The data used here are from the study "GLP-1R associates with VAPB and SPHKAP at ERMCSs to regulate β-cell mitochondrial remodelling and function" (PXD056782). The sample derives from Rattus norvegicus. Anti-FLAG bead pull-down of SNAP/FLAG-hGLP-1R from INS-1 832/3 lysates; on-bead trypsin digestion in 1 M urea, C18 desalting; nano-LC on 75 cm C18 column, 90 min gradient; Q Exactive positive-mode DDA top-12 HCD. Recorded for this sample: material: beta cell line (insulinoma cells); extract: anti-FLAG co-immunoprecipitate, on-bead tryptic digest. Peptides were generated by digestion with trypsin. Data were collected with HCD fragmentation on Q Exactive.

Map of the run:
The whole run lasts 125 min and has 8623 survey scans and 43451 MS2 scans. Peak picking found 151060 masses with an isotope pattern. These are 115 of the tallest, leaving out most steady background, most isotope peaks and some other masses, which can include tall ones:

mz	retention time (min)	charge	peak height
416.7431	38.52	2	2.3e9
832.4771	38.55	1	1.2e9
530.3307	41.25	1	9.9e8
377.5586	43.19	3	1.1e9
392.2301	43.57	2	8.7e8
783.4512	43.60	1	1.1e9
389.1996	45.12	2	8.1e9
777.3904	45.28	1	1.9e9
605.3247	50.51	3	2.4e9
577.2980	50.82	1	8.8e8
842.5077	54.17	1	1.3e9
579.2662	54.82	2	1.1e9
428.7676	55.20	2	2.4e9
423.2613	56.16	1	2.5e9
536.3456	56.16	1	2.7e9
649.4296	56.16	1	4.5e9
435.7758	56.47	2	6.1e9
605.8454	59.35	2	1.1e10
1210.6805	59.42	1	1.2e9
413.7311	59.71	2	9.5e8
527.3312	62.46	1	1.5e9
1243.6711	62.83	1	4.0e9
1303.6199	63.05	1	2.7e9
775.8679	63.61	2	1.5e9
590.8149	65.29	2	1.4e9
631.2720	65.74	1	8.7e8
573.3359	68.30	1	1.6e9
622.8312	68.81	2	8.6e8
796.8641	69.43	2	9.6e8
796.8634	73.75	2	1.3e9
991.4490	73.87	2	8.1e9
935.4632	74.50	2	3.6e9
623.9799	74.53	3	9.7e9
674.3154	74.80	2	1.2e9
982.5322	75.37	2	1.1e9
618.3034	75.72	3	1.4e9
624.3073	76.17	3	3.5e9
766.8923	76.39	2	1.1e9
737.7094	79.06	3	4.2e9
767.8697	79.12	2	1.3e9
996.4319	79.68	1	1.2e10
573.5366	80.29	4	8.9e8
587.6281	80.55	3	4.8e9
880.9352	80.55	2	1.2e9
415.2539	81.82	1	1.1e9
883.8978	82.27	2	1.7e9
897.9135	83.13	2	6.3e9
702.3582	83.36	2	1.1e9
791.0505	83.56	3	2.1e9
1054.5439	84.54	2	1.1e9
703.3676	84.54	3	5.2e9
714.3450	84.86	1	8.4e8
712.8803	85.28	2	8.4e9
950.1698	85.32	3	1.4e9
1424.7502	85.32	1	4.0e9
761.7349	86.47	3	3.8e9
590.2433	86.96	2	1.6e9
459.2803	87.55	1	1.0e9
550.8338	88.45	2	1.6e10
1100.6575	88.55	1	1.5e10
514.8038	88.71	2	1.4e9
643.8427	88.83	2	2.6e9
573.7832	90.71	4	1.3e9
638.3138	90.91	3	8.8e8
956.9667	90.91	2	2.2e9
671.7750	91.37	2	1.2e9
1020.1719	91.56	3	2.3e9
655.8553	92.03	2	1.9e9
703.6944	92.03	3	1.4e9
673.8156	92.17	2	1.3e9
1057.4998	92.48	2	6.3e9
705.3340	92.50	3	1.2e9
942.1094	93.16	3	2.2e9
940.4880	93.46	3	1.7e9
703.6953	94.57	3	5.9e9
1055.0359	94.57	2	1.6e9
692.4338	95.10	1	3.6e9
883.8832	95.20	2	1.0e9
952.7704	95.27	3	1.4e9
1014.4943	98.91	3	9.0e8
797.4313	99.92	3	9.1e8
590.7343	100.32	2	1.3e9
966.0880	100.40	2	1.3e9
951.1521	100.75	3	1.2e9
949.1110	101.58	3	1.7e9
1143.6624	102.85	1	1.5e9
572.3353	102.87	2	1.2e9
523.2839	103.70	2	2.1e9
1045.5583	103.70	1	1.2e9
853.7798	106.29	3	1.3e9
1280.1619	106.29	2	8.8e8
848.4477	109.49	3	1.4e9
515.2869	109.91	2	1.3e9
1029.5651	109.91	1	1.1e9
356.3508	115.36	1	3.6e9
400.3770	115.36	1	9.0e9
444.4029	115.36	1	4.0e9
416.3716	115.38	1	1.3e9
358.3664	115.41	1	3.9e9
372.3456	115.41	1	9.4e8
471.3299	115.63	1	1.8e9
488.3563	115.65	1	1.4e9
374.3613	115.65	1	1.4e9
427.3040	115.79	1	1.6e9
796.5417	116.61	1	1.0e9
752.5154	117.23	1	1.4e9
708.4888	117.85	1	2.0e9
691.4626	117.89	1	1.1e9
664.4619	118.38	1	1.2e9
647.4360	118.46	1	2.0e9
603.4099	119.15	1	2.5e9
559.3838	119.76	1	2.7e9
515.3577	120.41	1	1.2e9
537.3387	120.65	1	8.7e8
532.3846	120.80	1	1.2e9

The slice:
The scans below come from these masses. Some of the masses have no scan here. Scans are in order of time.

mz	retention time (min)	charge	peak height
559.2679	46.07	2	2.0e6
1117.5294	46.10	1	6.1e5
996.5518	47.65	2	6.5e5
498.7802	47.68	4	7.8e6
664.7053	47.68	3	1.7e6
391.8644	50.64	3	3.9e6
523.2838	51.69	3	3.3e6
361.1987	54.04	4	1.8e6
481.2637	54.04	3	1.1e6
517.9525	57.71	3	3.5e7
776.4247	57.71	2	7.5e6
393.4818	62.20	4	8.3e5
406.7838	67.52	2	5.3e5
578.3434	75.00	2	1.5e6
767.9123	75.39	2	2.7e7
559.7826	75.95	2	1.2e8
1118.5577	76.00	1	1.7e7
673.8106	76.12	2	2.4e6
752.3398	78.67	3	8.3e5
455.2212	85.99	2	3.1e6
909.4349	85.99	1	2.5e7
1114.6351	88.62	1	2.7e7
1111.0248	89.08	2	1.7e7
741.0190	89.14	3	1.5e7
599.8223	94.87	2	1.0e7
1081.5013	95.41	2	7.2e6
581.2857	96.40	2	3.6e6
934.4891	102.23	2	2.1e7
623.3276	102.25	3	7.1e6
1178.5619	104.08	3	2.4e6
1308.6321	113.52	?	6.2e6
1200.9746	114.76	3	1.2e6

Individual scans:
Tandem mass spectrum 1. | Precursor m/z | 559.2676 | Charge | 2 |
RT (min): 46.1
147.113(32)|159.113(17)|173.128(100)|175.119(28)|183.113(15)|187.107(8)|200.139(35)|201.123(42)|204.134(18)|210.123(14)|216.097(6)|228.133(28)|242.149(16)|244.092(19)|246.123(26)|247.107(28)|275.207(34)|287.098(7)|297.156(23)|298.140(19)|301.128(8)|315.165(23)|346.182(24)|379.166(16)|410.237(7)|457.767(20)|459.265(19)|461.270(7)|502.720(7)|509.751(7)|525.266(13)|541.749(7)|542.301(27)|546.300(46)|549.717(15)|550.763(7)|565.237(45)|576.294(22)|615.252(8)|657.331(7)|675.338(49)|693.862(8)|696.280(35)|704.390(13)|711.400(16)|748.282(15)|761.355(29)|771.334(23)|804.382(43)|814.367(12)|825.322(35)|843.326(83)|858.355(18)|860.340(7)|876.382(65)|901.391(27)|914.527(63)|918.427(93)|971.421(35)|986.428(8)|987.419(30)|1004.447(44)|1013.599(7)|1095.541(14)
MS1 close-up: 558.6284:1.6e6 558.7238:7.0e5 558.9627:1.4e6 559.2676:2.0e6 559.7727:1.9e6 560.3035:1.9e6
Identified fragments: 147.113 -> y1 +K | 275.207 -> y2 +K | 876.382 -> y6 | 1004.447 -> y7 +Q | 502.720 -> y7(2+) | 242.149 -> b2 +IQ | 565.237 -> b4 +D[Cation:Na]W | 843.326 -> b6 +YD | 971.421 -> b7 +K | 986.428 -> y7-H2O | 987.419 -> y7-NH3 | 825.322 -> b6-H2O
Top hit: IQDWYDKK + a sodium ion in place of a proton (+21.982 Da) (site open) (good, 90%)

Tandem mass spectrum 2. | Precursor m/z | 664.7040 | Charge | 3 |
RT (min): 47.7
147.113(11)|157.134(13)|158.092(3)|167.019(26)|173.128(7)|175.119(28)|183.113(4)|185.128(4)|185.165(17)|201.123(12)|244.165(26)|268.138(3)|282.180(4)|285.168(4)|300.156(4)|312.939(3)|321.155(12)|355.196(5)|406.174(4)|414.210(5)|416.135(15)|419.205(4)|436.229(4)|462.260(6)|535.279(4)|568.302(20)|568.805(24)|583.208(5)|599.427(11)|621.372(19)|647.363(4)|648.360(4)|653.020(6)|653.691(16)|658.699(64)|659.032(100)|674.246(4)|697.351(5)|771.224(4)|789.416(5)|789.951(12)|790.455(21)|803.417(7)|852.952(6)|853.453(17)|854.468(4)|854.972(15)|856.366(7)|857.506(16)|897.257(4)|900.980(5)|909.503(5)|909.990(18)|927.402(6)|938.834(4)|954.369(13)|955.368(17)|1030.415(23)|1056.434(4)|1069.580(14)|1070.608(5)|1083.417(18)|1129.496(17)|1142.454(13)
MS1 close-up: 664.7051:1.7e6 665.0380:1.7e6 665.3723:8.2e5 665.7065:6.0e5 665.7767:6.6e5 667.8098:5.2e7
Identified fragments: 175.119 -> y1 +R | 599.427 -> y5 | 857.506 -> y7 +EE | 1069.580 -> y9 +PD | 789.951 -> y13(2+) | 854.468 -> y14(2+) +E | 285.168 -> b2 +QR | 414.210 -> b3 +E | 462.260 -> b7(2+) | 568.302 -> b9(2+) +PD | 697.351 -> b11(2+) +EE | 803.417 -> b13(2+) +VL | 852.952 -> b14(2+) +V | 909.503 -> b15(2+) +L | 158.092 -> y1-NH3 | 268.138 -> b2-NH3 | 900.980 -> b15-NH3(2+) | 658.699 -> parent-H2O(3+) | 659.032 -> parent-NH3(3+) | 568.805 -> b9(2+) iso1 | 790.455 -> y13(2+) iso1
Top hit: QREPQKRPDEEVLVLR (firm, 99%)

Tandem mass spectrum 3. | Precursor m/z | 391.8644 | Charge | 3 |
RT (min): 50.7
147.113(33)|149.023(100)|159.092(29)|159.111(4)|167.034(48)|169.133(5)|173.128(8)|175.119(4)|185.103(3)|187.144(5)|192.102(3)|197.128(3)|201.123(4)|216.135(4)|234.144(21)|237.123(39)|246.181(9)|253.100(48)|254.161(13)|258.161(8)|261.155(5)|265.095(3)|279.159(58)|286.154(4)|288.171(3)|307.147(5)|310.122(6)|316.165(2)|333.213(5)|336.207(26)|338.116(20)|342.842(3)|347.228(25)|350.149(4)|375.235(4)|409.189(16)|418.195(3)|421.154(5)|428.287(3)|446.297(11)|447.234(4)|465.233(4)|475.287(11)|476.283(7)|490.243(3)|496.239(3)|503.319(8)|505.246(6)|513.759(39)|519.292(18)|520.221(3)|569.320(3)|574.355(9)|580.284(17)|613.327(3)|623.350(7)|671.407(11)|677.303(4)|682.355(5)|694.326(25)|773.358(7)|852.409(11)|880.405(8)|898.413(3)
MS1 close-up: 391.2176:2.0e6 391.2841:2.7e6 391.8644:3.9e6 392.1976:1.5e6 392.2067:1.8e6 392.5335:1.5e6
Identified fragments: 147.113 -> y1 +K | 447.234 -> y3 +NW | 773.358 -> y6 +PND | 465.233 -> y7(2+) +R | 513.759 -> y8(2+) +P | 342.842 -> y8(3+) | 316.165 -> y2-NH3 | 505.246 -> y8-NH3(2+) | 159.092 -> Imm-W
Top hit: FPRPNDNWK (firm, 99%)

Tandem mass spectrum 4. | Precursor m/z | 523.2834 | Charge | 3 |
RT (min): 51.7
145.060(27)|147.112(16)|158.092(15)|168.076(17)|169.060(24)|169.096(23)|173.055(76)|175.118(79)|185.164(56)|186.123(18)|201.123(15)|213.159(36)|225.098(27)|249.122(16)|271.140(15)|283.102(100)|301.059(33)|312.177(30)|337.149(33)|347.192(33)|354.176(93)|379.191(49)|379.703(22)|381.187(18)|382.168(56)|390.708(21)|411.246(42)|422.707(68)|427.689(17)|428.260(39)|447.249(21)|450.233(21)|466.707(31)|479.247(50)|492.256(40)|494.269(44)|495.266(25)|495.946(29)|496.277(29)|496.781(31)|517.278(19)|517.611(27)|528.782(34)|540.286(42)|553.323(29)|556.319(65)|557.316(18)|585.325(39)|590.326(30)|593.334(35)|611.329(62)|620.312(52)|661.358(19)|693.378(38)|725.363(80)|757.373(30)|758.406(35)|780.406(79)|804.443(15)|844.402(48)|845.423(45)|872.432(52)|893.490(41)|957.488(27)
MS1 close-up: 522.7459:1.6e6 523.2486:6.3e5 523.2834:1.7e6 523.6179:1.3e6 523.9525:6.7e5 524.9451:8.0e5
Identified fragments: 175.118 -> y1 +R | 492.256 -> y4 +AVM[Oxidation] | 620.312 -> y5 +Q | 757.373 -> y6 +H | 379.191 -> y6(2+) | 844.402 -> y7 +S | 422.707 -> y7(2+) | 957.488 -> y8 +I | 479.247 -> y8(2+) | 528.782 -> y9(2+) +V | 585.325 -> y10(2+) +L | 428.260 -> y4-CH4SO | 556.319 -> y5-CH4SO | 693.378 -> y6-CH4SO | 347.192 -> y6-CH4SO(2+) | 780.406 -> y7-CH4SO | 390.708 -> y7-CH4SO(2+) | 893.490 -> y8-CH4SO | 447.249 -> y8-CH4SO(2+) | 496.781 -> y9-CH4SO(2+) | 553.323 -> y10-CH4SO(2+) | 168.076 -> b2-H2O | 169.060 -> b2-NH3 | 283.102 -> b3-NH3 | 381.187 -> b4-H2O | 382.168 -> b4-NH3 | 494.269 -> b5-H2O | 593.334 -> b6-H2O | 158.092 -> a2 | 517.278 -> parent-H2O(3+) | 517.611 -> parent-NH3(3+) | 271.140 -> internal GNV
Top hit: QGNVLVISHQAVM[Oxidation]R (firm, 99%)

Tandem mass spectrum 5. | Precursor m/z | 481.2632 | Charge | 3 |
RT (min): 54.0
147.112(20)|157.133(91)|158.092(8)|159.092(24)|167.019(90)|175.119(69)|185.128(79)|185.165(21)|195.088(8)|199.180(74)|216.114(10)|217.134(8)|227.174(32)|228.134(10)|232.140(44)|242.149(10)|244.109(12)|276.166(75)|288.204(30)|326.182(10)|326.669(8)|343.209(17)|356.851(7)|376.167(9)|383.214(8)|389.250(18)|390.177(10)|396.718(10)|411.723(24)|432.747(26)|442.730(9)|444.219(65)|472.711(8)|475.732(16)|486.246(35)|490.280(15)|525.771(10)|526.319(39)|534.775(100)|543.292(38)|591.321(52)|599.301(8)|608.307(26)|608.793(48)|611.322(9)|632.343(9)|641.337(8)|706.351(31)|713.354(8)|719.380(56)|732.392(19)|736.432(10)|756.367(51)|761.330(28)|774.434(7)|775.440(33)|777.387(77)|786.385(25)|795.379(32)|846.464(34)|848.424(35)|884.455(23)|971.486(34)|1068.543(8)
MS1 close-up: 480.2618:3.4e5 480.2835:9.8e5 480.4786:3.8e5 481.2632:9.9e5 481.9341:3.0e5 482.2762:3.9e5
Identified fragments: 175.119 -> y1 +R | 288.204 -> y2 +L | 389.250 -> y3 +T | 526.319 -> y4 +H | 641.337 -> y5 +D | 756.367 -> y6 +D | 884.455 -> y7 +K | 442.730 -> y7(2+) | 971.486 -> y8 +S | 486.246 -> y8(2+) | 1068.543 -> y9 +P | 534.775 -> y9(2+) | 356.851 -> y9(3+) | 608.307 -> y10(2+) +F | 227.174 -> b2 +LL | 158.092 -> y1-NH3 | 525.771 -> y9-H2O(2+) | 599.301 -> y10-H2O(2+) | 199.180 -> a2
Top hit: LLFPSKDDHTLR (firm, 99%)

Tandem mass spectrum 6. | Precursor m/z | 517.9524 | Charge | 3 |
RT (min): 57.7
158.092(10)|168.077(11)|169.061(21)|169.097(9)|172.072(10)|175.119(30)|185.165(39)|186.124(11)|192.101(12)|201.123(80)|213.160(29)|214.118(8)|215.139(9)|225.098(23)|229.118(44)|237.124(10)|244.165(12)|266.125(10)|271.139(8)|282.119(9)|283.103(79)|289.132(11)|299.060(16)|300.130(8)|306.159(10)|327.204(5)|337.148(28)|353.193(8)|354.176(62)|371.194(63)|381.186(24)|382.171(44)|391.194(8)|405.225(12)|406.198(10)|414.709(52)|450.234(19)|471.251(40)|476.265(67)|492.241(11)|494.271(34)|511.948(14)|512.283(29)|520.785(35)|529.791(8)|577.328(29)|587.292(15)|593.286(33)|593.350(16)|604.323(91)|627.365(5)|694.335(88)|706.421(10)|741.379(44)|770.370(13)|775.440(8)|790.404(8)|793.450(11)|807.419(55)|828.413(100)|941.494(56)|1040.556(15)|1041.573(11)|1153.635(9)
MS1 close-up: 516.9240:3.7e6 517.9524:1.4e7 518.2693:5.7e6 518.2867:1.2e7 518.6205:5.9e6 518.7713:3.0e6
Relative to scan 4, the neutral mass is about 15.99 Da lighter. Recurring here: scan 4's y1. Moved by the same mass, divided by the ion's charge: scan 4's y4 to 476.265, y5 to 604.323, y6 to 741.379, y6(2+) to 371.194, y7 to 828.413.
Identified fragments: 175.119 -> y1 +R | 306.159 -> y2 +M | 405.225 -> y3 +V | 476.265 -> y4 +A | 604.323 -> y5 +Q | 741.379 -> y6 +H | 371.194 -> y6(2+) | 828.413 -> y7 +S | 414.709 -> y7(2+) | 941.494 -> y8 +I | 471.251 -> y8(2+) | 1040.556 -> y9 +V | 520.785 -> y9(2+) | 1153.635 -> y10 +L | 577.328 -> y10(2+) | 300.130 -> b3 +QGN | 512.283 -> b5 +VL | 289.132 -> y2-NH3 | 587.292 -> y5-NH3 | 406.198 -> y7-NH3(2+) | 168.077 -> b2-H2O | 169.061 -> b2-NH3 | 282.119 -> b3-H2O | 283.103 -> b3-NH3 | 381.186 -> b4-H2O | 382.171 -> b4-NH3 | 494.271 -> b5-H2O | 706.421 -> b7-H2O | 793.450 -> b8-H2O | 529.791 -> b10-H2O(2+) | 158.092 -> a2 | 511.948 -> parent-H2O(3+) | 172.072 -> internal GN | 185.165 -> internal VL-CO | 186.124 -> internal NV-CO | 201.123 -> internal IS | 213.160 -> internal VL | 214.118 -> internal NV | 225.098 -> internal SH | 266.125 -> internal HQ | 271.139 -> internal GNV | 327.204 -> internal NVL
Top hit: QGNVLVISHQAVMR (firm, 99%)

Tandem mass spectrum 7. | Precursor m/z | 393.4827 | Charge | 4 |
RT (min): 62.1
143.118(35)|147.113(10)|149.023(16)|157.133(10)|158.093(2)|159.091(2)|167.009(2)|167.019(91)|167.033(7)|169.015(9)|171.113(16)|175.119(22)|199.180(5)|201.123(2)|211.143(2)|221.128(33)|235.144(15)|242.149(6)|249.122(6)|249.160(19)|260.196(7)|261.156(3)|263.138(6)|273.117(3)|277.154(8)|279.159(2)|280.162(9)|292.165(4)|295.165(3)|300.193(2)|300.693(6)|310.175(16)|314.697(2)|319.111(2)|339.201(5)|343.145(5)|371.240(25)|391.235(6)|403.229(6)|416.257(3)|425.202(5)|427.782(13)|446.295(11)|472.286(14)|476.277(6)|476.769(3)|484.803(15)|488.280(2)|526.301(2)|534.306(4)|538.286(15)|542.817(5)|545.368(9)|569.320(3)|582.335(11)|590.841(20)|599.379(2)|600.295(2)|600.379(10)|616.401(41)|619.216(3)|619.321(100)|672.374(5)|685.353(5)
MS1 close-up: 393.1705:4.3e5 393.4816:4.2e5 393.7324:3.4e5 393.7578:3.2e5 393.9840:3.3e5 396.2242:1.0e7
Identified fragments: 175.119 -> y1 +R | 472.286 -> y4 +PLS | 314.697 -> y5(2+) +R | 371.240 -> y6(2+) +L | 427.782 -> y7(2+) +L | 484.803 -> y8(2+) +N | 590.841 -> y10(2+) +PD | 672.374 -> y11(2+) +Y | 391.235 -> b3 +VKY | 158.093 -> y1-NH3 | 582.335 -> y10-NH3(2+) | 211.143 -> b2-NH3
Top hit: VKYPDNLLRPLSR (firm, 99%)

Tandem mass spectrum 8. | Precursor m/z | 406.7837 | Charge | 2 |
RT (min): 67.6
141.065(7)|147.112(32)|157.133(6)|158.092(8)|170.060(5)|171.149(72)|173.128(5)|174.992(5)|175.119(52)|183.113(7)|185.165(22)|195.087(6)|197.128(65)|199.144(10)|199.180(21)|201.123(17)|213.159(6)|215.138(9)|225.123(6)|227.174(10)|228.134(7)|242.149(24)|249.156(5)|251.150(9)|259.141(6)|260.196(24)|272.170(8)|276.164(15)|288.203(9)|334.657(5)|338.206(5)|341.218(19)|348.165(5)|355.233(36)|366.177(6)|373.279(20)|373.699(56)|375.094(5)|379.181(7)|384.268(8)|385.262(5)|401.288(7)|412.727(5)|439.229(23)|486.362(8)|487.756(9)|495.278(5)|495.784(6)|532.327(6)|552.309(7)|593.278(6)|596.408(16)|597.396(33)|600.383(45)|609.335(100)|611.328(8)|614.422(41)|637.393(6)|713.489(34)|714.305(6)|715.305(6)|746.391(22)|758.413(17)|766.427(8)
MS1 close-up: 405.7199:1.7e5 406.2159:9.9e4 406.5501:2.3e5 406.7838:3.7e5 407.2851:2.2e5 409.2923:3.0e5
Identified fragments: 147.112 -> y1 +K | 260.196 -> y2 +L | 373.279 -> y3 +L | 486.362 -> y4 +L | 614.422 -> y5 +Q | 713.489 -> y6 +V | 199.144 -> b2 +VV | 597.396 -> y5-NH3 | 171.149 -> a2 | 341.218 -> internal VQL | 355.233 -> internal QLL
Top hit: VVQLLLK (tentative, 50%); alternatively VVQILLK (tentative, 50%)

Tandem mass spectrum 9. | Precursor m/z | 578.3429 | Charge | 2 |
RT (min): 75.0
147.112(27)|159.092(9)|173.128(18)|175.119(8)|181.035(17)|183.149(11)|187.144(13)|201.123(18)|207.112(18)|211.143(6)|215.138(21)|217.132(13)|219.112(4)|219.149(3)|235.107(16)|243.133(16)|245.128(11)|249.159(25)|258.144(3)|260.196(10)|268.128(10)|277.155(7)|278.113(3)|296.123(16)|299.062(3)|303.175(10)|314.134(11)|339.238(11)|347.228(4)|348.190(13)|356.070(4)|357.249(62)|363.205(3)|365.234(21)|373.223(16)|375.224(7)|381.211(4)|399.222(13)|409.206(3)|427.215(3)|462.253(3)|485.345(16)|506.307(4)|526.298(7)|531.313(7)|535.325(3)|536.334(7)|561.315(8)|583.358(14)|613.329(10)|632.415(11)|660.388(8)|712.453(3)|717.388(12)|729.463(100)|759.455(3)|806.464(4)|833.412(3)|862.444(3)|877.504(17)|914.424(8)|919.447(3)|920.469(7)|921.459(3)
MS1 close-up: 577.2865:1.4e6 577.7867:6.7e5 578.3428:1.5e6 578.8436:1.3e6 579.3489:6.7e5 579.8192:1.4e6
Identified fragments: 147.112 -> y1 +K | 260.196 -> y2 +I | 357.249 -> y3 +P | 485.345 -> y4 +K | 632.415 -> y5 +F | 729.463 -> y6 +P | 365.234 -> y6(2+) | 314.134 -> b3 +[Gln->pyro-Glu]-QTT | 427.215 -> b4 +L | 339.238 -> y3-H2O | 296.123 -> b3-H2O | 409.206 -> b4-H2O | 399.222 -> a4 | 373.223 -> internal PFK | 583.358 -> internal PFKPI
Top hit: [Gln->pyro-Glu]-QTTLPFKPIK (firm, 99%)

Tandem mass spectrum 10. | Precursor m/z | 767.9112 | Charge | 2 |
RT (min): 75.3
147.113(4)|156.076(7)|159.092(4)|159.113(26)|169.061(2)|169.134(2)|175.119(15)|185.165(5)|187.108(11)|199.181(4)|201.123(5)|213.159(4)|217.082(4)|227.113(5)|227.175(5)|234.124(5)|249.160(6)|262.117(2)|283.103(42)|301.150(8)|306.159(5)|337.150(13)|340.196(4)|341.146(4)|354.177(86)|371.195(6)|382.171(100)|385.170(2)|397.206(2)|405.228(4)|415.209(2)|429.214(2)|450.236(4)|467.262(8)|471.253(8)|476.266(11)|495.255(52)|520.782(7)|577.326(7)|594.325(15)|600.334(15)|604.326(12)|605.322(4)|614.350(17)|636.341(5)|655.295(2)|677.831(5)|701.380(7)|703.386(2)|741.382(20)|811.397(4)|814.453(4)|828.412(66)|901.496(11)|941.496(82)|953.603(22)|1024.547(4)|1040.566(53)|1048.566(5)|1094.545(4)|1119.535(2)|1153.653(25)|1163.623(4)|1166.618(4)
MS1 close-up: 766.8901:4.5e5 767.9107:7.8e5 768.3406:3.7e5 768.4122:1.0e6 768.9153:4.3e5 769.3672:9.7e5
Compared with scan 6, this peptide measures about 17.03 Da lighter. The peaks in common include that scan's y6, y7, y8, y8(2+), y9, y9(2+), y10 and y10(2+). Shifted by that mass: that scan's b3 to 283.103, b5 to 495.255.
Identified fragments: 175.119 -> y1 +R | 306.159 -> y2 +M | 405.228 -> y3 +V | 476.266 -> y4 +A | 604.326 -> y5 +Q | 741.382 -> y6 +H | 828.412 -> y7 +S | 941.496 -> y8 +I | 471.253 -> y8(2+) | 1040.566 -> y9 +V | 520.782 -> y9(2+) | 1153.653 -> y10 +L | 577.326 -> y10(2+) | 169.061 -> b2 +[Gln->pyro-Glu]-QG | 283.103 -> b3 +N | 382.171 -> b4 +V | 495.255 -> b5 +L | 594.325 -> b6 +V | 811.397 -> y7-NH3 | 703.386 -> y13-H2O(2+) | 354.177 -> a4 | 467.262 -> a5 | 185.165 -> internal VL-CO | 201.123 -> internal IS | 213.159 -> internal VL
Top hit: [Gln->pyro-Glu]-QGNVLVISHQAVMR (firm, 99%)

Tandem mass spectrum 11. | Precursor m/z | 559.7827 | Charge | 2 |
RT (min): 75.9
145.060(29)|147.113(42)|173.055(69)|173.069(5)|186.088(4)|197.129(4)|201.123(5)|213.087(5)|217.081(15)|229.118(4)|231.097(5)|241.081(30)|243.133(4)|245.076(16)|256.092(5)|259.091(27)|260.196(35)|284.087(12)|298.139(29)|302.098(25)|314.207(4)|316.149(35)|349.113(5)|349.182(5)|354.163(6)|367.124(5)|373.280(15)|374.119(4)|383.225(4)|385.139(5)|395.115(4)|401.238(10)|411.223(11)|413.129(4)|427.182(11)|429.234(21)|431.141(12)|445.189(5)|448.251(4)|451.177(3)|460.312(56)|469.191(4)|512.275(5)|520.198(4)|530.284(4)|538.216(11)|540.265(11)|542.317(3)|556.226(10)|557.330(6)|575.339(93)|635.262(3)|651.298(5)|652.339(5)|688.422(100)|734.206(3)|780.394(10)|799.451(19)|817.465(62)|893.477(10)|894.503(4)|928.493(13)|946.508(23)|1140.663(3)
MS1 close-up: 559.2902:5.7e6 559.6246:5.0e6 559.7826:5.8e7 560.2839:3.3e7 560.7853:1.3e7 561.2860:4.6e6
Identified fragments: 147.113 -> y1 +K | 260.196 -> y2 +I | 373.280 -> y3 +L | 460.312 -> y4 +S | 575.339 -> y5 +D | 688.422 -> y6 +L | 817.465 -> y7 +E | 946.508 -> y8 +E | 173.055 -> b2 +GD | 302.098 -> b3 +E | 431.141 -> b4 +E | 557.330 -> y5-H2O | 799.451 -> y7-H2O | 928.493 -> y8-H2O | 284.087 -> b3-H2O | 413.129 -> b4-H2O | 145.060 -> a2 | 201.123 -> internal SL | 217.081 -> internal DE-CO | 229.118 -> internal LD | 231.097 -> internal EE-CO | 241.081 -> internal EE-H2O | 243.133 -> internal EL | 245.076 -> internal DE | 259.091 -> internal EE | 298.139 -> internal LDS-H2O | 314.207 -> internal SLI | 316.149 -> internal LDS | 374.119 -> internal DEE | 429.234 -> internal LDSL | 445.189 -> internal ELDS
Top hit: GDEELDSLIK (firm, 99%)

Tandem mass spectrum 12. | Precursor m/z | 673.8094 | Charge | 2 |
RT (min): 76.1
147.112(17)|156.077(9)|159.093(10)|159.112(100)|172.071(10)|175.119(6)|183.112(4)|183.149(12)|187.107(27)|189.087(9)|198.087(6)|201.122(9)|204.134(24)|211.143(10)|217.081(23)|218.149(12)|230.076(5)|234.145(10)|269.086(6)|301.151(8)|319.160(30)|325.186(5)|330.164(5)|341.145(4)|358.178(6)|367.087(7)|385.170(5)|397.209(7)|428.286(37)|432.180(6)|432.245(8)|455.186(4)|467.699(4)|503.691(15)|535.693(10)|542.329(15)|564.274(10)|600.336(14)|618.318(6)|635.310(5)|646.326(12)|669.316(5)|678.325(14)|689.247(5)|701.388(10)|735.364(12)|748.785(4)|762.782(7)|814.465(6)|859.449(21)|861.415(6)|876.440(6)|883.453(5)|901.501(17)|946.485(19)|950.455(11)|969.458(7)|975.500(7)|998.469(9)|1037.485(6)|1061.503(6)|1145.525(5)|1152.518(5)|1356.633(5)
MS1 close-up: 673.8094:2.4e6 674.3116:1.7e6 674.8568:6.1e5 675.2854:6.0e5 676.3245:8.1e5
Identified fragments: 147.112 -> y1 +K | 218.149 -> y2 +A | 428.286 -> y4 +PL | 542.329 -> y5 +N | 859.449 -> y7 +WM | 946.485 -> y8 +S | 1061.503 -> y9 +D | 172.071 -> b2 +GN | 201.122 -> y2-NH3 | 269.086 -> b3-NH3 | 325.186 -> internal NPL | 159.093 -> Imm-W
Top hit: GNNDSWMNPLAK (firm, 99%)

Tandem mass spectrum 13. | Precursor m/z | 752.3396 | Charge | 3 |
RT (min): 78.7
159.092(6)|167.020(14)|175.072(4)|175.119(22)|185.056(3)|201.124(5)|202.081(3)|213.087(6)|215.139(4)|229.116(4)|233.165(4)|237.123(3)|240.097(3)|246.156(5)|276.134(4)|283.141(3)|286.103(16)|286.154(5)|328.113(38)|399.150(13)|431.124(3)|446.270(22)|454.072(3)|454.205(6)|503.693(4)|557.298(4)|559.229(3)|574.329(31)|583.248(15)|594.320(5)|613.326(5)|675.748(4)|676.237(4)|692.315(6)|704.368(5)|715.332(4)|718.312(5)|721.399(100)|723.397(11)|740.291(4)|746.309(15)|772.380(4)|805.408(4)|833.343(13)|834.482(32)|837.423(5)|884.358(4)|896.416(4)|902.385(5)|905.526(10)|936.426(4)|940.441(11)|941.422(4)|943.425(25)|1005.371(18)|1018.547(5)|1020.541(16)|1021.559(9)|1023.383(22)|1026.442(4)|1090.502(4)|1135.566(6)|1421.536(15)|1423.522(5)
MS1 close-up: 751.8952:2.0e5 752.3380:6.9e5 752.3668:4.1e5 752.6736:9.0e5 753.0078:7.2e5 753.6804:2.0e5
Identified fragments: 175.119 -> y1 +R | 246.156 -> y2 +A | 446.270 -> y4 +SL | 574.329 -> y5 +Q | 721.399 -> y6 +F | 834.482 -> y7 +I | 905.526 -> y8 +A | 1020.541 -> y9 +D | 1135.566 -> y10 +D | 454.205 -> b5 | 583.248 -> b6 +E | 746.309 -> b7 +Y | 833.343 -> b8 +S | 1023.383 -> b10 +SC | 675.748 -> b13(2+) +PDD | 1421.536 -> b14 +A | 557.298 -> y5-NH3 | 704.368 -> y6-NH3 | 1005.371 -> b10-H2O | 718.312 -> a7 | 175.072 -> internal SS | 201.124 -> internal SL | 213.087 -> internal PD | 276.134 -> internal FQ | 328.113 -> internal PDD | 399.150 -> internal PDDA | 431.124 -> internal CPDD
Top hit: SGTAHEYSSCPDDAIFQSLAR (firm, 99%)

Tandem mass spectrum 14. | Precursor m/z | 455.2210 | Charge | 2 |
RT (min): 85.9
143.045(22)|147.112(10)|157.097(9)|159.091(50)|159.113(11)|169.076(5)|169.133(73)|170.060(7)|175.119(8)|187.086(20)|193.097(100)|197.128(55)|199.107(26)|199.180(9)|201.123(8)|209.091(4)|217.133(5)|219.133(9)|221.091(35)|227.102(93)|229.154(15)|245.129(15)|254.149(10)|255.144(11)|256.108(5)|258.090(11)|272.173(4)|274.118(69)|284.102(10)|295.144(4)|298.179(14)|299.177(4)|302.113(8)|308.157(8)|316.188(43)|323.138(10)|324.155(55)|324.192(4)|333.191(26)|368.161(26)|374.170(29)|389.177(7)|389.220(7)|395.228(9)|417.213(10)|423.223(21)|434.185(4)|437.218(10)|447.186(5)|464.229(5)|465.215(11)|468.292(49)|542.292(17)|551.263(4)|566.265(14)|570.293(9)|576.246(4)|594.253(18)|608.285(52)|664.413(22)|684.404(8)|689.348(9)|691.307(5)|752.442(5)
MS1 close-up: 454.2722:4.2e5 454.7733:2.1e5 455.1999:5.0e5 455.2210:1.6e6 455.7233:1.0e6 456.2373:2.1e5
Identified fragments: 219.133 -> y2 +VT | 316.188 -> y3 +P | 689.348 -> y6 +FPE | 221.091 -> b2 +GY | 368.161 -> b3 +F | 465.215 -> b4 +P | 594.253 -> b5 +E | 691.307 -> b6 +P | 201.123 -> y2-H2O | 298.179 -> y3-H2O | 576.246 -> b5-H2O | 193.097 -> a2 | 437.218 -> a4 | 324.155 -> internal PEP | 374.170 -> internal FPE | 423.223 -> internal PEPV
Top hit: GYFPEPVT (firm, 98%)

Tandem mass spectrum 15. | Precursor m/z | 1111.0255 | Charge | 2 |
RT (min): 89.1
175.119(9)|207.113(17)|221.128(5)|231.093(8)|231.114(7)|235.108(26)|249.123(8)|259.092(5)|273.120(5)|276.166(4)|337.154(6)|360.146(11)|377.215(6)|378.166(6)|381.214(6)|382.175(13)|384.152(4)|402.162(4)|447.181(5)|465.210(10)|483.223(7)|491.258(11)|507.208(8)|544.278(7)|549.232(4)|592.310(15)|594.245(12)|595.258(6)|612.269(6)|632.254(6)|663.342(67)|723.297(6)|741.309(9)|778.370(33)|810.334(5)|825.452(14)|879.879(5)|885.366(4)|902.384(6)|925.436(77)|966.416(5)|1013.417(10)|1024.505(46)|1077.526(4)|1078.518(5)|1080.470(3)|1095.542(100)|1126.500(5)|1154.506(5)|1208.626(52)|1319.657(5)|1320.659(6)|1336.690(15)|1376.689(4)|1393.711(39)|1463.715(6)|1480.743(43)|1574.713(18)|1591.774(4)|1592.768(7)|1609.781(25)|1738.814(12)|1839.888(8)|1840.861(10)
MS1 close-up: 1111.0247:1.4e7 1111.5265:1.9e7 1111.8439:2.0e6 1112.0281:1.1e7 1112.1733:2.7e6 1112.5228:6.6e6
Identified fragments: 175.119 -> y1 +R | 276.166 -> y2 +T | 377.215 -> y3 +T | 491.258 -> y4 +N | 592.310 -> y5 +T | 663.342 -> y6 +A | 778.370 -> y7 +D | 925.436 -> y8 +F | 1024.505 -> y9 +V | 1095.542 -> y10 +A | 1208.626 -> y11 +I | 1336.690 -> y12 +Q | 1393.711 -> y13 +G | 1480.743 -> y14 +S | 1609.781 -> y15 +E | 1738.814 -> y16 +E | 1839.888 -> y17 +T | 235.108 -> b2 +AY | 382.175 -> b3 +F | 483.223 -> b4 +T | 612.269 -> b5 +E | 741.309 -> b6 +E | 885.366 -> b8 +SG | 1013.417 -> b9 +Q | 1126.500 -> b10 +I | 1077.526 -> y10-H2O | 1078.518 -> y10-NH3 | 1319.657 -> y12-NH3 | 1376.689 -> y13-NH3 | 1463.715 -> y14-NH3 | 1591.774 -> y15-H2O | 1592.768 -> y15-NH3 | 465.210 -> b4-H2O | 723.297 -> b6-H2O | 810.334 -> b7-H2O | 207.113 -> a2 | 221.128 -> internal FT-CO | 231.114 -> internal FT-H2O | 249.123 -> internal FT | 259.092 -> internal EE | 273.120 -> internal SGQ | 378.166 -> internal FTE | 402.162 -> internal ESGQ | 507.208 -> internal FTEE | 1320.659 -> y12-NH3 iso1
Top hit: AYFTEESGQIAVFDATNTTR (firm, 99%)

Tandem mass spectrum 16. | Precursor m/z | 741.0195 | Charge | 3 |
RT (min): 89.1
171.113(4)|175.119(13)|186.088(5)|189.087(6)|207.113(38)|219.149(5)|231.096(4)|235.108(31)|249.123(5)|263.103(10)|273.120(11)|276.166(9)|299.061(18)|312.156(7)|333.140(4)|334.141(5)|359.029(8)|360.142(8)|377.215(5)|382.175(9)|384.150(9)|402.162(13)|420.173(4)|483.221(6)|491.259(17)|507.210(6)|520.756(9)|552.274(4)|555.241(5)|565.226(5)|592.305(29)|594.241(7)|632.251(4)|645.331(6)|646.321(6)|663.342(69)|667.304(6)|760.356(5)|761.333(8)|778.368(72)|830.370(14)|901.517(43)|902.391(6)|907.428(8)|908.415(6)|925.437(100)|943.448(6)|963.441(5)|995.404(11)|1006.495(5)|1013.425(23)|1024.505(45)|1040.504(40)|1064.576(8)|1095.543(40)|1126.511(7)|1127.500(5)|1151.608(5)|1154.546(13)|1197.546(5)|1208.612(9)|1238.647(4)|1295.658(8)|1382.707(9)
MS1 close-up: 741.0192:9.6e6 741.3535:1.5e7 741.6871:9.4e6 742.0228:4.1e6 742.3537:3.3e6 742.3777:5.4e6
Same neutral mass as scan 15, in a different charge state and at about the same time. Recurring here: that scan's y4, y5, y6, y7, y8, y9, y10 and y11.
Identified fragments: 175.119 -> y1 +R | 276.166 -> y2 +T | 377.215 -> y3 +T | 491.259 -> y4 +N | 592.305 -> y5 +T | 663.342 -> y6 +A | 778.368 -> y7 +D | 925.437 -> y8 +F | 1024.505 -> y9 +V | 1095.543 -> y10 +A | 1208.612 -> y11 +I | 235.108 -> b2 +AY | 382.175 -> b3 +F | 483.221 -> b4 +T | 1013.425 -> b9 | 1126.511 -> b10 +I | 1197.546 -> b11 +A | 645.331 -> y6-H2O | 646.321 -> y6-NH3 | 760.356 -> y7-H2O | 761.333 -> y7-NH3 | 907.428 -> y8-H2O | 908.415 -> y8-NH3 | 1006.495 -> y9-H2O | 995.404 -> b9-H2O | 207.113 -> a2 | 171.113 -> internal AV | 186.088 -> internal GQ | 231.096 -> internal TE | 249.123 -> internal FT | 263.103 -> internal FD | 273.120 -> internal SGQ | 334.141 -> internal FDA | 360.142 -> internal TEE | 402.162 -> internal ESGQ | 507.210 -> internal FTEE
Top hit: AYFTEESGQIAVFDATNTTR (firm, 99%)

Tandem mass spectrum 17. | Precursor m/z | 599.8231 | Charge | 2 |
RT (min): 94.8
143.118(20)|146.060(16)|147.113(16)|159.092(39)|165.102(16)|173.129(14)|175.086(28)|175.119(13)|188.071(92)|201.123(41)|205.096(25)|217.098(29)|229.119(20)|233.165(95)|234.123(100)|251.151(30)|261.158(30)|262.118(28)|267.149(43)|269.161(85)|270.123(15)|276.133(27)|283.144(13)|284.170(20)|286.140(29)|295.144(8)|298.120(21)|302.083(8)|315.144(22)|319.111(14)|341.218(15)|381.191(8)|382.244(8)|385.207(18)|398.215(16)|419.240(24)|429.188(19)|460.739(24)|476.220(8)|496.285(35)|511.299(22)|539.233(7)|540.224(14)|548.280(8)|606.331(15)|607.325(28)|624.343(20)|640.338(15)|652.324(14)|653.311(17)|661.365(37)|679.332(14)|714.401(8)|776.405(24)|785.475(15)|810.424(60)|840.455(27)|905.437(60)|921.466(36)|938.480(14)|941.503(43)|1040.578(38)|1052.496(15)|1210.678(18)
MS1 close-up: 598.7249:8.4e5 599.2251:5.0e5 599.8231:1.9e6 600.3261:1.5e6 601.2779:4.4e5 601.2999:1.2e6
Identified fragments: nothing assigned
Top hit: none found

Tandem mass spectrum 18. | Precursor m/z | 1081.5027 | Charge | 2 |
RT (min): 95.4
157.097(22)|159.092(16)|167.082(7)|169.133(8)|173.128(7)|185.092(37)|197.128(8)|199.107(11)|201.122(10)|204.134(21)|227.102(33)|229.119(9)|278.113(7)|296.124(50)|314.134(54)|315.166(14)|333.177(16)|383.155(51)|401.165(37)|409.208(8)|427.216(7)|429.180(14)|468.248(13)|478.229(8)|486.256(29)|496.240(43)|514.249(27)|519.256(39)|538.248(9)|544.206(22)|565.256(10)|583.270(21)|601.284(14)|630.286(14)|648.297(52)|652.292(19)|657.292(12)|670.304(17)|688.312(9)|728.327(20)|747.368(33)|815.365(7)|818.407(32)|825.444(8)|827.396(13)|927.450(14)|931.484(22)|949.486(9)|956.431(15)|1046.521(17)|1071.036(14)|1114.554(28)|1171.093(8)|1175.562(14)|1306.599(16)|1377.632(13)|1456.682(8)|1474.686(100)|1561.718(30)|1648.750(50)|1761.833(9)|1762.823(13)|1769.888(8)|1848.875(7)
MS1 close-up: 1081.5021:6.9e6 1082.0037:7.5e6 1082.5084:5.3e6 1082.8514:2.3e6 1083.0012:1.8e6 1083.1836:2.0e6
Identified fragments: 204.134 -> y2 +GK | 333.177 -> y3 +E | 519.256 -> y4 +W | 648.297 -> y5 +E | 747.368 -> y6 +V | 818.407 -> y7 +A | 931.484 -> y8 +L | 1046.521 -> y9 +D | 1175.562 -> y10 +E | 1306.599 -> y11 +M | 1377.632 -> y12 +A | 1474.686 -> y13 +P | 1561.718 -> y14 +S | 1648.750 -> y15 +S | 1761.833 -> y16 +L | 1848.875 -> y17 +S | 185.092 -> b2 +SP | 314.134 -> b3 +E | 401.165 -> b4 +S | 514.249 -> b5 +L | 601.284 -> b6 +S | 688.312 -> b7 +S | 315.166 -> y3-H2O | 630.286 -> y5-H2O | 1456.682 -> y13-H2O | 167.082 -> b2-H2O | 296.124 -> b3-H2O | 383.155 -> b4-H2O | 496.240 -> b5-H2O | 583.270 -> b6-H2O | 670.304 -> b7-H2O | 157.097 -> a2 | 486.256 -> a5 | 173.128 -> internal SL-CO | 199.107 -> internal PE-CO | 201.122 -> internal SL | 227.102 -> internal PE | 229.119 -> internal DL | 427.216 -> internal PESL | 429.180 -> internal PAME | 544.206 -> internal PAMED | 657.292 -> internal PAMEDL | 159.092 -> Imm-W | 1762.823 -> y16 iso1
Top hit: SPESLSSPAMEDLAVEWEGK (firm, 99%)

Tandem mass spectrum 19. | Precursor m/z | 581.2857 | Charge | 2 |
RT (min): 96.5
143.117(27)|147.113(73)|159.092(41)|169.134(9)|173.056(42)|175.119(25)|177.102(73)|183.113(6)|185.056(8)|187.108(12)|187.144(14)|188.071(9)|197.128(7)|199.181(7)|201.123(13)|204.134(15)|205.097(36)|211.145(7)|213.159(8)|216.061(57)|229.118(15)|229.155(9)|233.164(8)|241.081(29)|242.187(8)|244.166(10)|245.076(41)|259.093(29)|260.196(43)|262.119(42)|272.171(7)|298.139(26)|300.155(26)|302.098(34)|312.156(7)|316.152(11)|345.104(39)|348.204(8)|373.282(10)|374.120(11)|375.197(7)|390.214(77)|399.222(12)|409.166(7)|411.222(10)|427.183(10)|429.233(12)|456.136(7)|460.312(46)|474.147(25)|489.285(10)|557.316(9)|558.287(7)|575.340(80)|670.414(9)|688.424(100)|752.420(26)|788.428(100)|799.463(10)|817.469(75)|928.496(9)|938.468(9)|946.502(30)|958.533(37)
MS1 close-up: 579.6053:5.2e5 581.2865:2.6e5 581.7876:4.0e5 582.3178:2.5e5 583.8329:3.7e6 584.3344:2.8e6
Against scan 11, this peptide measures about 43.01 Da heavier. Shared peaks include scan 11's y1, y2, y3, y4, y5, y6, y7 and y8. Moved by the same mass: that scan's b2 to 216.061, b3 to 345.104, b4 to 474.147.
Identified fragments: 147.113 -> y1 +K | 260.196 -> y2 +I | 373.282 -> y3 +L | 460.312 -> y4 +S | 575.340 -> y5 +D | 688.424 -> y6 +L | 817.469 -> y7 +E | 946.502 -> y8 +E | 216.061 -> b2 +[Carbamyl]-GD | 345.104 -> b3 +E | 474.147 -> b4 +E | 242.187 -> y2-H2O | 670.414 -> y6-H2O | 799.463 -> y7-H2O | 928.496 -> y8-H2O | 456.136 -> b4-H2O | 298.139 -> internal LDS-H2O | 316.152 -> internal LDS | 374.120 -> internal DEE | 429.233 -> internal LDSL
Top hit: [Carbamyl]-GDEELDSLIK (good, 90%)

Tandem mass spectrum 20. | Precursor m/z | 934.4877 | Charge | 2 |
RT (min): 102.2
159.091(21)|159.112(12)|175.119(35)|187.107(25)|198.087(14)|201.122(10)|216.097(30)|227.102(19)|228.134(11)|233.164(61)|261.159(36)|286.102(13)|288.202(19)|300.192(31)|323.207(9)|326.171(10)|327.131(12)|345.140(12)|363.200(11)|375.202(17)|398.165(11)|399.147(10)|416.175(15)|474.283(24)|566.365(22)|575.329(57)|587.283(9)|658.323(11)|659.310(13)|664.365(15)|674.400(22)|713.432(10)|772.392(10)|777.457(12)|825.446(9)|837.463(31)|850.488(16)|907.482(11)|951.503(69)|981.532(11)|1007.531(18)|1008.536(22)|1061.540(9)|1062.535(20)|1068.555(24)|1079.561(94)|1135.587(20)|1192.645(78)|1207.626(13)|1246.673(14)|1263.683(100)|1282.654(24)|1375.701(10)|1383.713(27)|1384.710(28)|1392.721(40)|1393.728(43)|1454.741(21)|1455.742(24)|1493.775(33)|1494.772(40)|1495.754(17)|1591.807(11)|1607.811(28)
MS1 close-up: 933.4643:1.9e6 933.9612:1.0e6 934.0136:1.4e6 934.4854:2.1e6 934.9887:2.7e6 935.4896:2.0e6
Identified fragments: 175.119 -> y1 +R | 288.202 -> y2 +L | 474.283 -> y3 +W | 575.329 -> y4 +T | 674.400 -> y5 +V | 837.463 -> y6 +Y | 951.503 -> y7 +N | 1079.561 -> y8 +Q | 1192.645 -> y9 +L | 1263.683 -> y10 +A | 1392.721 -> y11 +E | 1493.775 -> y12 +T | 1607.811 -> y13 +N | 261.159 -> b2 +FL | 375.202 -> b3 +N | 1062.535 -> y8-NH3 | 1375.701 -> y11-NH3 | 587.283 -> b5-H2O | 658.323 -> b6-H2O | 772.392 -> b7-NH3 | 233.164 -> a2 | 198.087 -> internal NT-H2O | 201.122 -> internal VT | 216.097 -> internal NT | 228.134 -> internal LN | 327.131 -> internal NTE-H2O | 345.140 -> internal NTE | 416.175 -> internal NTEA | 159.091 -> Imm-W | 1393.728 -> y11 iso1 | 1494.772 -> y12 iso1
Top hit: FLNTEALQNYVTWLR (firm, 99%)

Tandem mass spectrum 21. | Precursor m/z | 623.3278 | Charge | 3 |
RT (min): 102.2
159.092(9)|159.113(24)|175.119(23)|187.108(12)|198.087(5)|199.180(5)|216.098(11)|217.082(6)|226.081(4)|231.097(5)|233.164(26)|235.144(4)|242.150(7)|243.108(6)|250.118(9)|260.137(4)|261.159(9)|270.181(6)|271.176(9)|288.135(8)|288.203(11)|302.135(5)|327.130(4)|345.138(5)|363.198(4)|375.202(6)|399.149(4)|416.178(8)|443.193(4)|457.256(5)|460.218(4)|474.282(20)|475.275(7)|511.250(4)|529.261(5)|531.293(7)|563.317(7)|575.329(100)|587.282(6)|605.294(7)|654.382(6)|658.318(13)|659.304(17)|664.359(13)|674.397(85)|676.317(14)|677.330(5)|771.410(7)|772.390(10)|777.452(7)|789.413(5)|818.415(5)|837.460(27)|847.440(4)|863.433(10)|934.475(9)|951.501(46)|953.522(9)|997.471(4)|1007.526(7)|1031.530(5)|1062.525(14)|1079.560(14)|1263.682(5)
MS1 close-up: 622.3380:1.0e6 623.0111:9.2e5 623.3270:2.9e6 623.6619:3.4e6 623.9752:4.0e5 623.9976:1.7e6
Same neutral mass as scan 20, in a different charge state and at about the same time. Recurring here: scan 20's y2, y3, y4, y5, y6, y7, y8 and y10.
Identified fragments: 175.119 -> y1 +R | 288.203 -> y2 +L | 474.282 -> y3 +W | 575.329 -> y4 +T | 674.397 -> y5 +V | 837.460 -> y6 +Y | 951.501 -> y7 +N | 1079.560 -> y8 +Q | 1263.682 -> y10 +AL | 261.159 -> b2 +FL | 375.202 -> b3 +N | 605.294 -> b5 +TE | 789.413 -> b7 +AL | 271.176 -> y2-NH3 | 457.256 -> y3-NH3 | 934.475 -> y7-NH3 | 1062.525 -> y8-NH3 | 587.282 -> b5-H2O | 658.318 -> b6-H2O | 659.304 -> b6-NH3 | 772.390 -> b7-NH3 | 233.164 -> a2 | 198.087 -> internal NT-H2O | 216.098 -> internal NT | 231.097 -> internal TE | 242.150 -> internal LQ | 243.108 -> internal QN | 260.137 -> internal TW-CO | 288.135 -> internal TW | 302.135 -> internal TEA | 327.130 -> internal NTE-H2O | 345.138 -> internal NTE | 416.178 -> internal NTEA | 159.092 -> Imm-W
Top hit: FLNTEALQNYVTWLR (firm, 99%)

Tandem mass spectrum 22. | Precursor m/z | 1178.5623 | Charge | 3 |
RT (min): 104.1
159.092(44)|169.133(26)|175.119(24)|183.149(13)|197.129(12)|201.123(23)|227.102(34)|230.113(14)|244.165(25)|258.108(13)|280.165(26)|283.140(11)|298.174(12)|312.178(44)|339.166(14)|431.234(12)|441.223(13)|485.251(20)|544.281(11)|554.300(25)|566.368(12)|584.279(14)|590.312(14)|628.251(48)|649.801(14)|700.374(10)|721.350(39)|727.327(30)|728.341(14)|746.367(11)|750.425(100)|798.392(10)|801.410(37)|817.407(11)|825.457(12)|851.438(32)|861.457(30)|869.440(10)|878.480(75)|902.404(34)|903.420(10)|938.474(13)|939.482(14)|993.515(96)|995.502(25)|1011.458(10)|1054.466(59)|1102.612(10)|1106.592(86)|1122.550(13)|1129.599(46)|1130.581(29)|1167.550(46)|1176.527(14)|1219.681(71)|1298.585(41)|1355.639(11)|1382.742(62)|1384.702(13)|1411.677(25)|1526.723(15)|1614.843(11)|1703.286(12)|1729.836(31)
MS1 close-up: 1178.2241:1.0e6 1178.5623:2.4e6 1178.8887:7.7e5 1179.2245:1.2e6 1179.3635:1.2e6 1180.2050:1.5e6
Identified fragments: 175.119 -> y1 +R | 312.178 -> y2 +H | 441.223 -> y3 +E | 554.300 -> y4 +L | 750.425 -> y6 +PV | 878.480 -> y7 +Q | 993.515 -> y8 +D | 1106.592 -> y9 +L | 1219.681 -> y10 +L | 1382.742 -> y11 +Y | 1614.843 -> y13 +TM | 1729.836 -> y14 +D | 197.129 -> b2 +VP | 727.327 -> b7 | 1054.466 -> b10 +PTE | 1167.550 -> b11 +L | 1298.585 -> b12 +M | 1411.677 -> b13 +L | 1526.723 -> b14 +D | 861.457 -> y7-NH3 | 431.234 -> y7-NH3(2+) | 169.133 -> a2 | 230.113 -> internal QT | 283.140 -> internal PGQ
Top hit: VPGQTEDPTELMLDNYDTMYLLDQPVLEHR picked at isotope +1 (good, 95%)

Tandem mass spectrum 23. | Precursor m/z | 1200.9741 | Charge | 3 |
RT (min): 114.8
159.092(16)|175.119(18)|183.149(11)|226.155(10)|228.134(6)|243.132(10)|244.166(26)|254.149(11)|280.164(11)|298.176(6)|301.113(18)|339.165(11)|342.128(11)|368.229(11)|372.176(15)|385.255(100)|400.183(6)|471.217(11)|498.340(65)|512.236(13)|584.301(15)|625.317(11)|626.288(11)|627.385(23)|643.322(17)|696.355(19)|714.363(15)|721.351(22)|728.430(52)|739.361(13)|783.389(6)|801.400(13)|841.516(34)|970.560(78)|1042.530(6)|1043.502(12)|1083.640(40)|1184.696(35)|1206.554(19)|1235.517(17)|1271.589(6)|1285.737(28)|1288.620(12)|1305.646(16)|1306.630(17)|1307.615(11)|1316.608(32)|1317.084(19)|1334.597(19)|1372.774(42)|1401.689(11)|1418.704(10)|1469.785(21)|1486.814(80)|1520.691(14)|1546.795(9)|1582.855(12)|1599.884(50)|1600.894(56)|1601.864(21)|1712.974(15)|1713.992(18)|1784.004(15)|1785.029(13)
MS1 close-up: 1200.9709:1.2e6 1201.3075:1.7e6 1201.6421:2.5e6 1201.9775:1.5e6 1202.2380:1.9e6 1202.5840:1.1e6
Identified fragments: 175.119 -> y1 +R | 385.255 -> y3 +PI | 498.340 -> y4 +L | 627.385 -> y5 +E | 728.430 -> y6 +T | 841.516 -> y7 +I | 970.560 -> y8 +E | 1083.640 -> y9 +I | 1184.696 -> y10 +T | 1285.737 -> y11 +T | 1372.774 -> y12 +S | 1486.814 -> y13 +N | 1599.884 -> y14 +L | 1712.974 -> y15 +I | 1784.004 -> y16 +A | 643.322 -> b6 | 714.363 -> b7 +A | 801.400 -> b8 +S | 1043.502 -> b10 +NQ | 1206.554 -> b11 +Y | 1305.646 -> b12 +V | 1418.704 -> b13 +I | 368.229 -> y3-NH3 | 1469.785 -> y13-NH3 | 1582.855 -> y14-NH3 | 254.149 -> b3-H2O | 512.236 -> b5-H2O | 625.317 -> b6-H2O | 696.355 -> b7-H2O | 783.389 -> b8-H2O | 1288.620 -> b12-NH3 | 1401.689 -> b13-NH3 | 244.166 -> a3 | 228.134 -> internal IN | 243.132 -> internal IE | 301.113 -> internal NGE | 372.176 -> internal IEE | 400.183 -> internal NGEV | 1600.894 -> y14 iso1
Top hit: GTIEELASNQYVINGEVAILNSTTIEITELPIR (firm, 99%)

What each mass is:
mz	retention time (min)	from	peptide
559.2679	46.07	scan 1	IQDWYDKK with a sodium ion in place of a proton (+21.982 Da) (unlocalised)
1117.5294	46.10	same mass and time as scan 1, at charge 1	IQDWYDKK with a sodium ion in place of a proton (+21.982 Da) (unlocalised)
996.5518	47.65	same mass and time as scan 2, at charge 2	QREPQKRPDEEVLVLR
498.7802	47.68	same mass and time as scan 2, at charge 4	QREPQKRPDEEVLVLR
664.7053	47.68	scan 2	QREPQKRPDEEVLVLR
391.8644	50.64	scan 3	FPRPNDNWK
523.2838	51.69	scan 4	QGNVLVISHQAVM[Oxidation]R
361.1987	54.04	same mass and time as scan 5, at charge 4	LLFPSKDDHTLR
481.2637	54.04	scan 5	LLFPSKDDHTLR
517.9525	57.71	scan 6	QGNVLVISHQAVMR
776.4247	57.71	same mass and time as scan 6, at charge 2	QGNVLVISHQAVMR
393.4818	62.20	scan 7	VKYPDNLLRPLSR
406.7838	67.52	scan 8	VVQLLLK (I or L uncertain)
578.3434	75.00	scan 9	[Gln->pyro-Glu]-QTTLPFKPIK
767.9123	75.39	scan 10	[Gln->pyro-Glu]-QGNVLVISHQAVMR
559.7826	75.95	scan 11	GDEELDSLIK
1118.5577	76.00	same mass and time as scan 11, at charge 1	GDEELDSLIK
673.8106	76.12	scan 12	GNNDSWMNPLAK
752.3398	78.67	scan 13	SGTAHEYSSCPDDAIFQSLAR
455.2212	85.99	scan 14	GYFPEPVT
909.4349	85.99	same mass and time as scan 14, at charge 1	GYFPEPVT
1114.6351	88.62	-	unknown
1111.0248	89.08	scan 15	AYFTEESGQIAVFDATNTTR
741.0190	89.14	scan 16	AYFTEESGQIAVFDATNTTR
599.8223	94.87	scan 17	unknown
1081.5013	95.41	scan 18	SPESLSSPAMEDLAVEWEGK
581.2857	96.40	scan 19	[Carbamyl]-GDEELDSLIK
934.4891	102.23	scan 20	FLNTEALQNYVTWLR
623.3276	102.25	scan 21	FLNTEALQNYVTWLR
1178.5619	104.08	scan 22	VPGQTEDPTELMLDNYDTMYLLDQPVLEHR picked at isotope +1
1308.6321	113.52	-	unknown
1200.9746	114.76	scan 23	GTIEELASNQYVINGEVAILNSTTIEITELPIR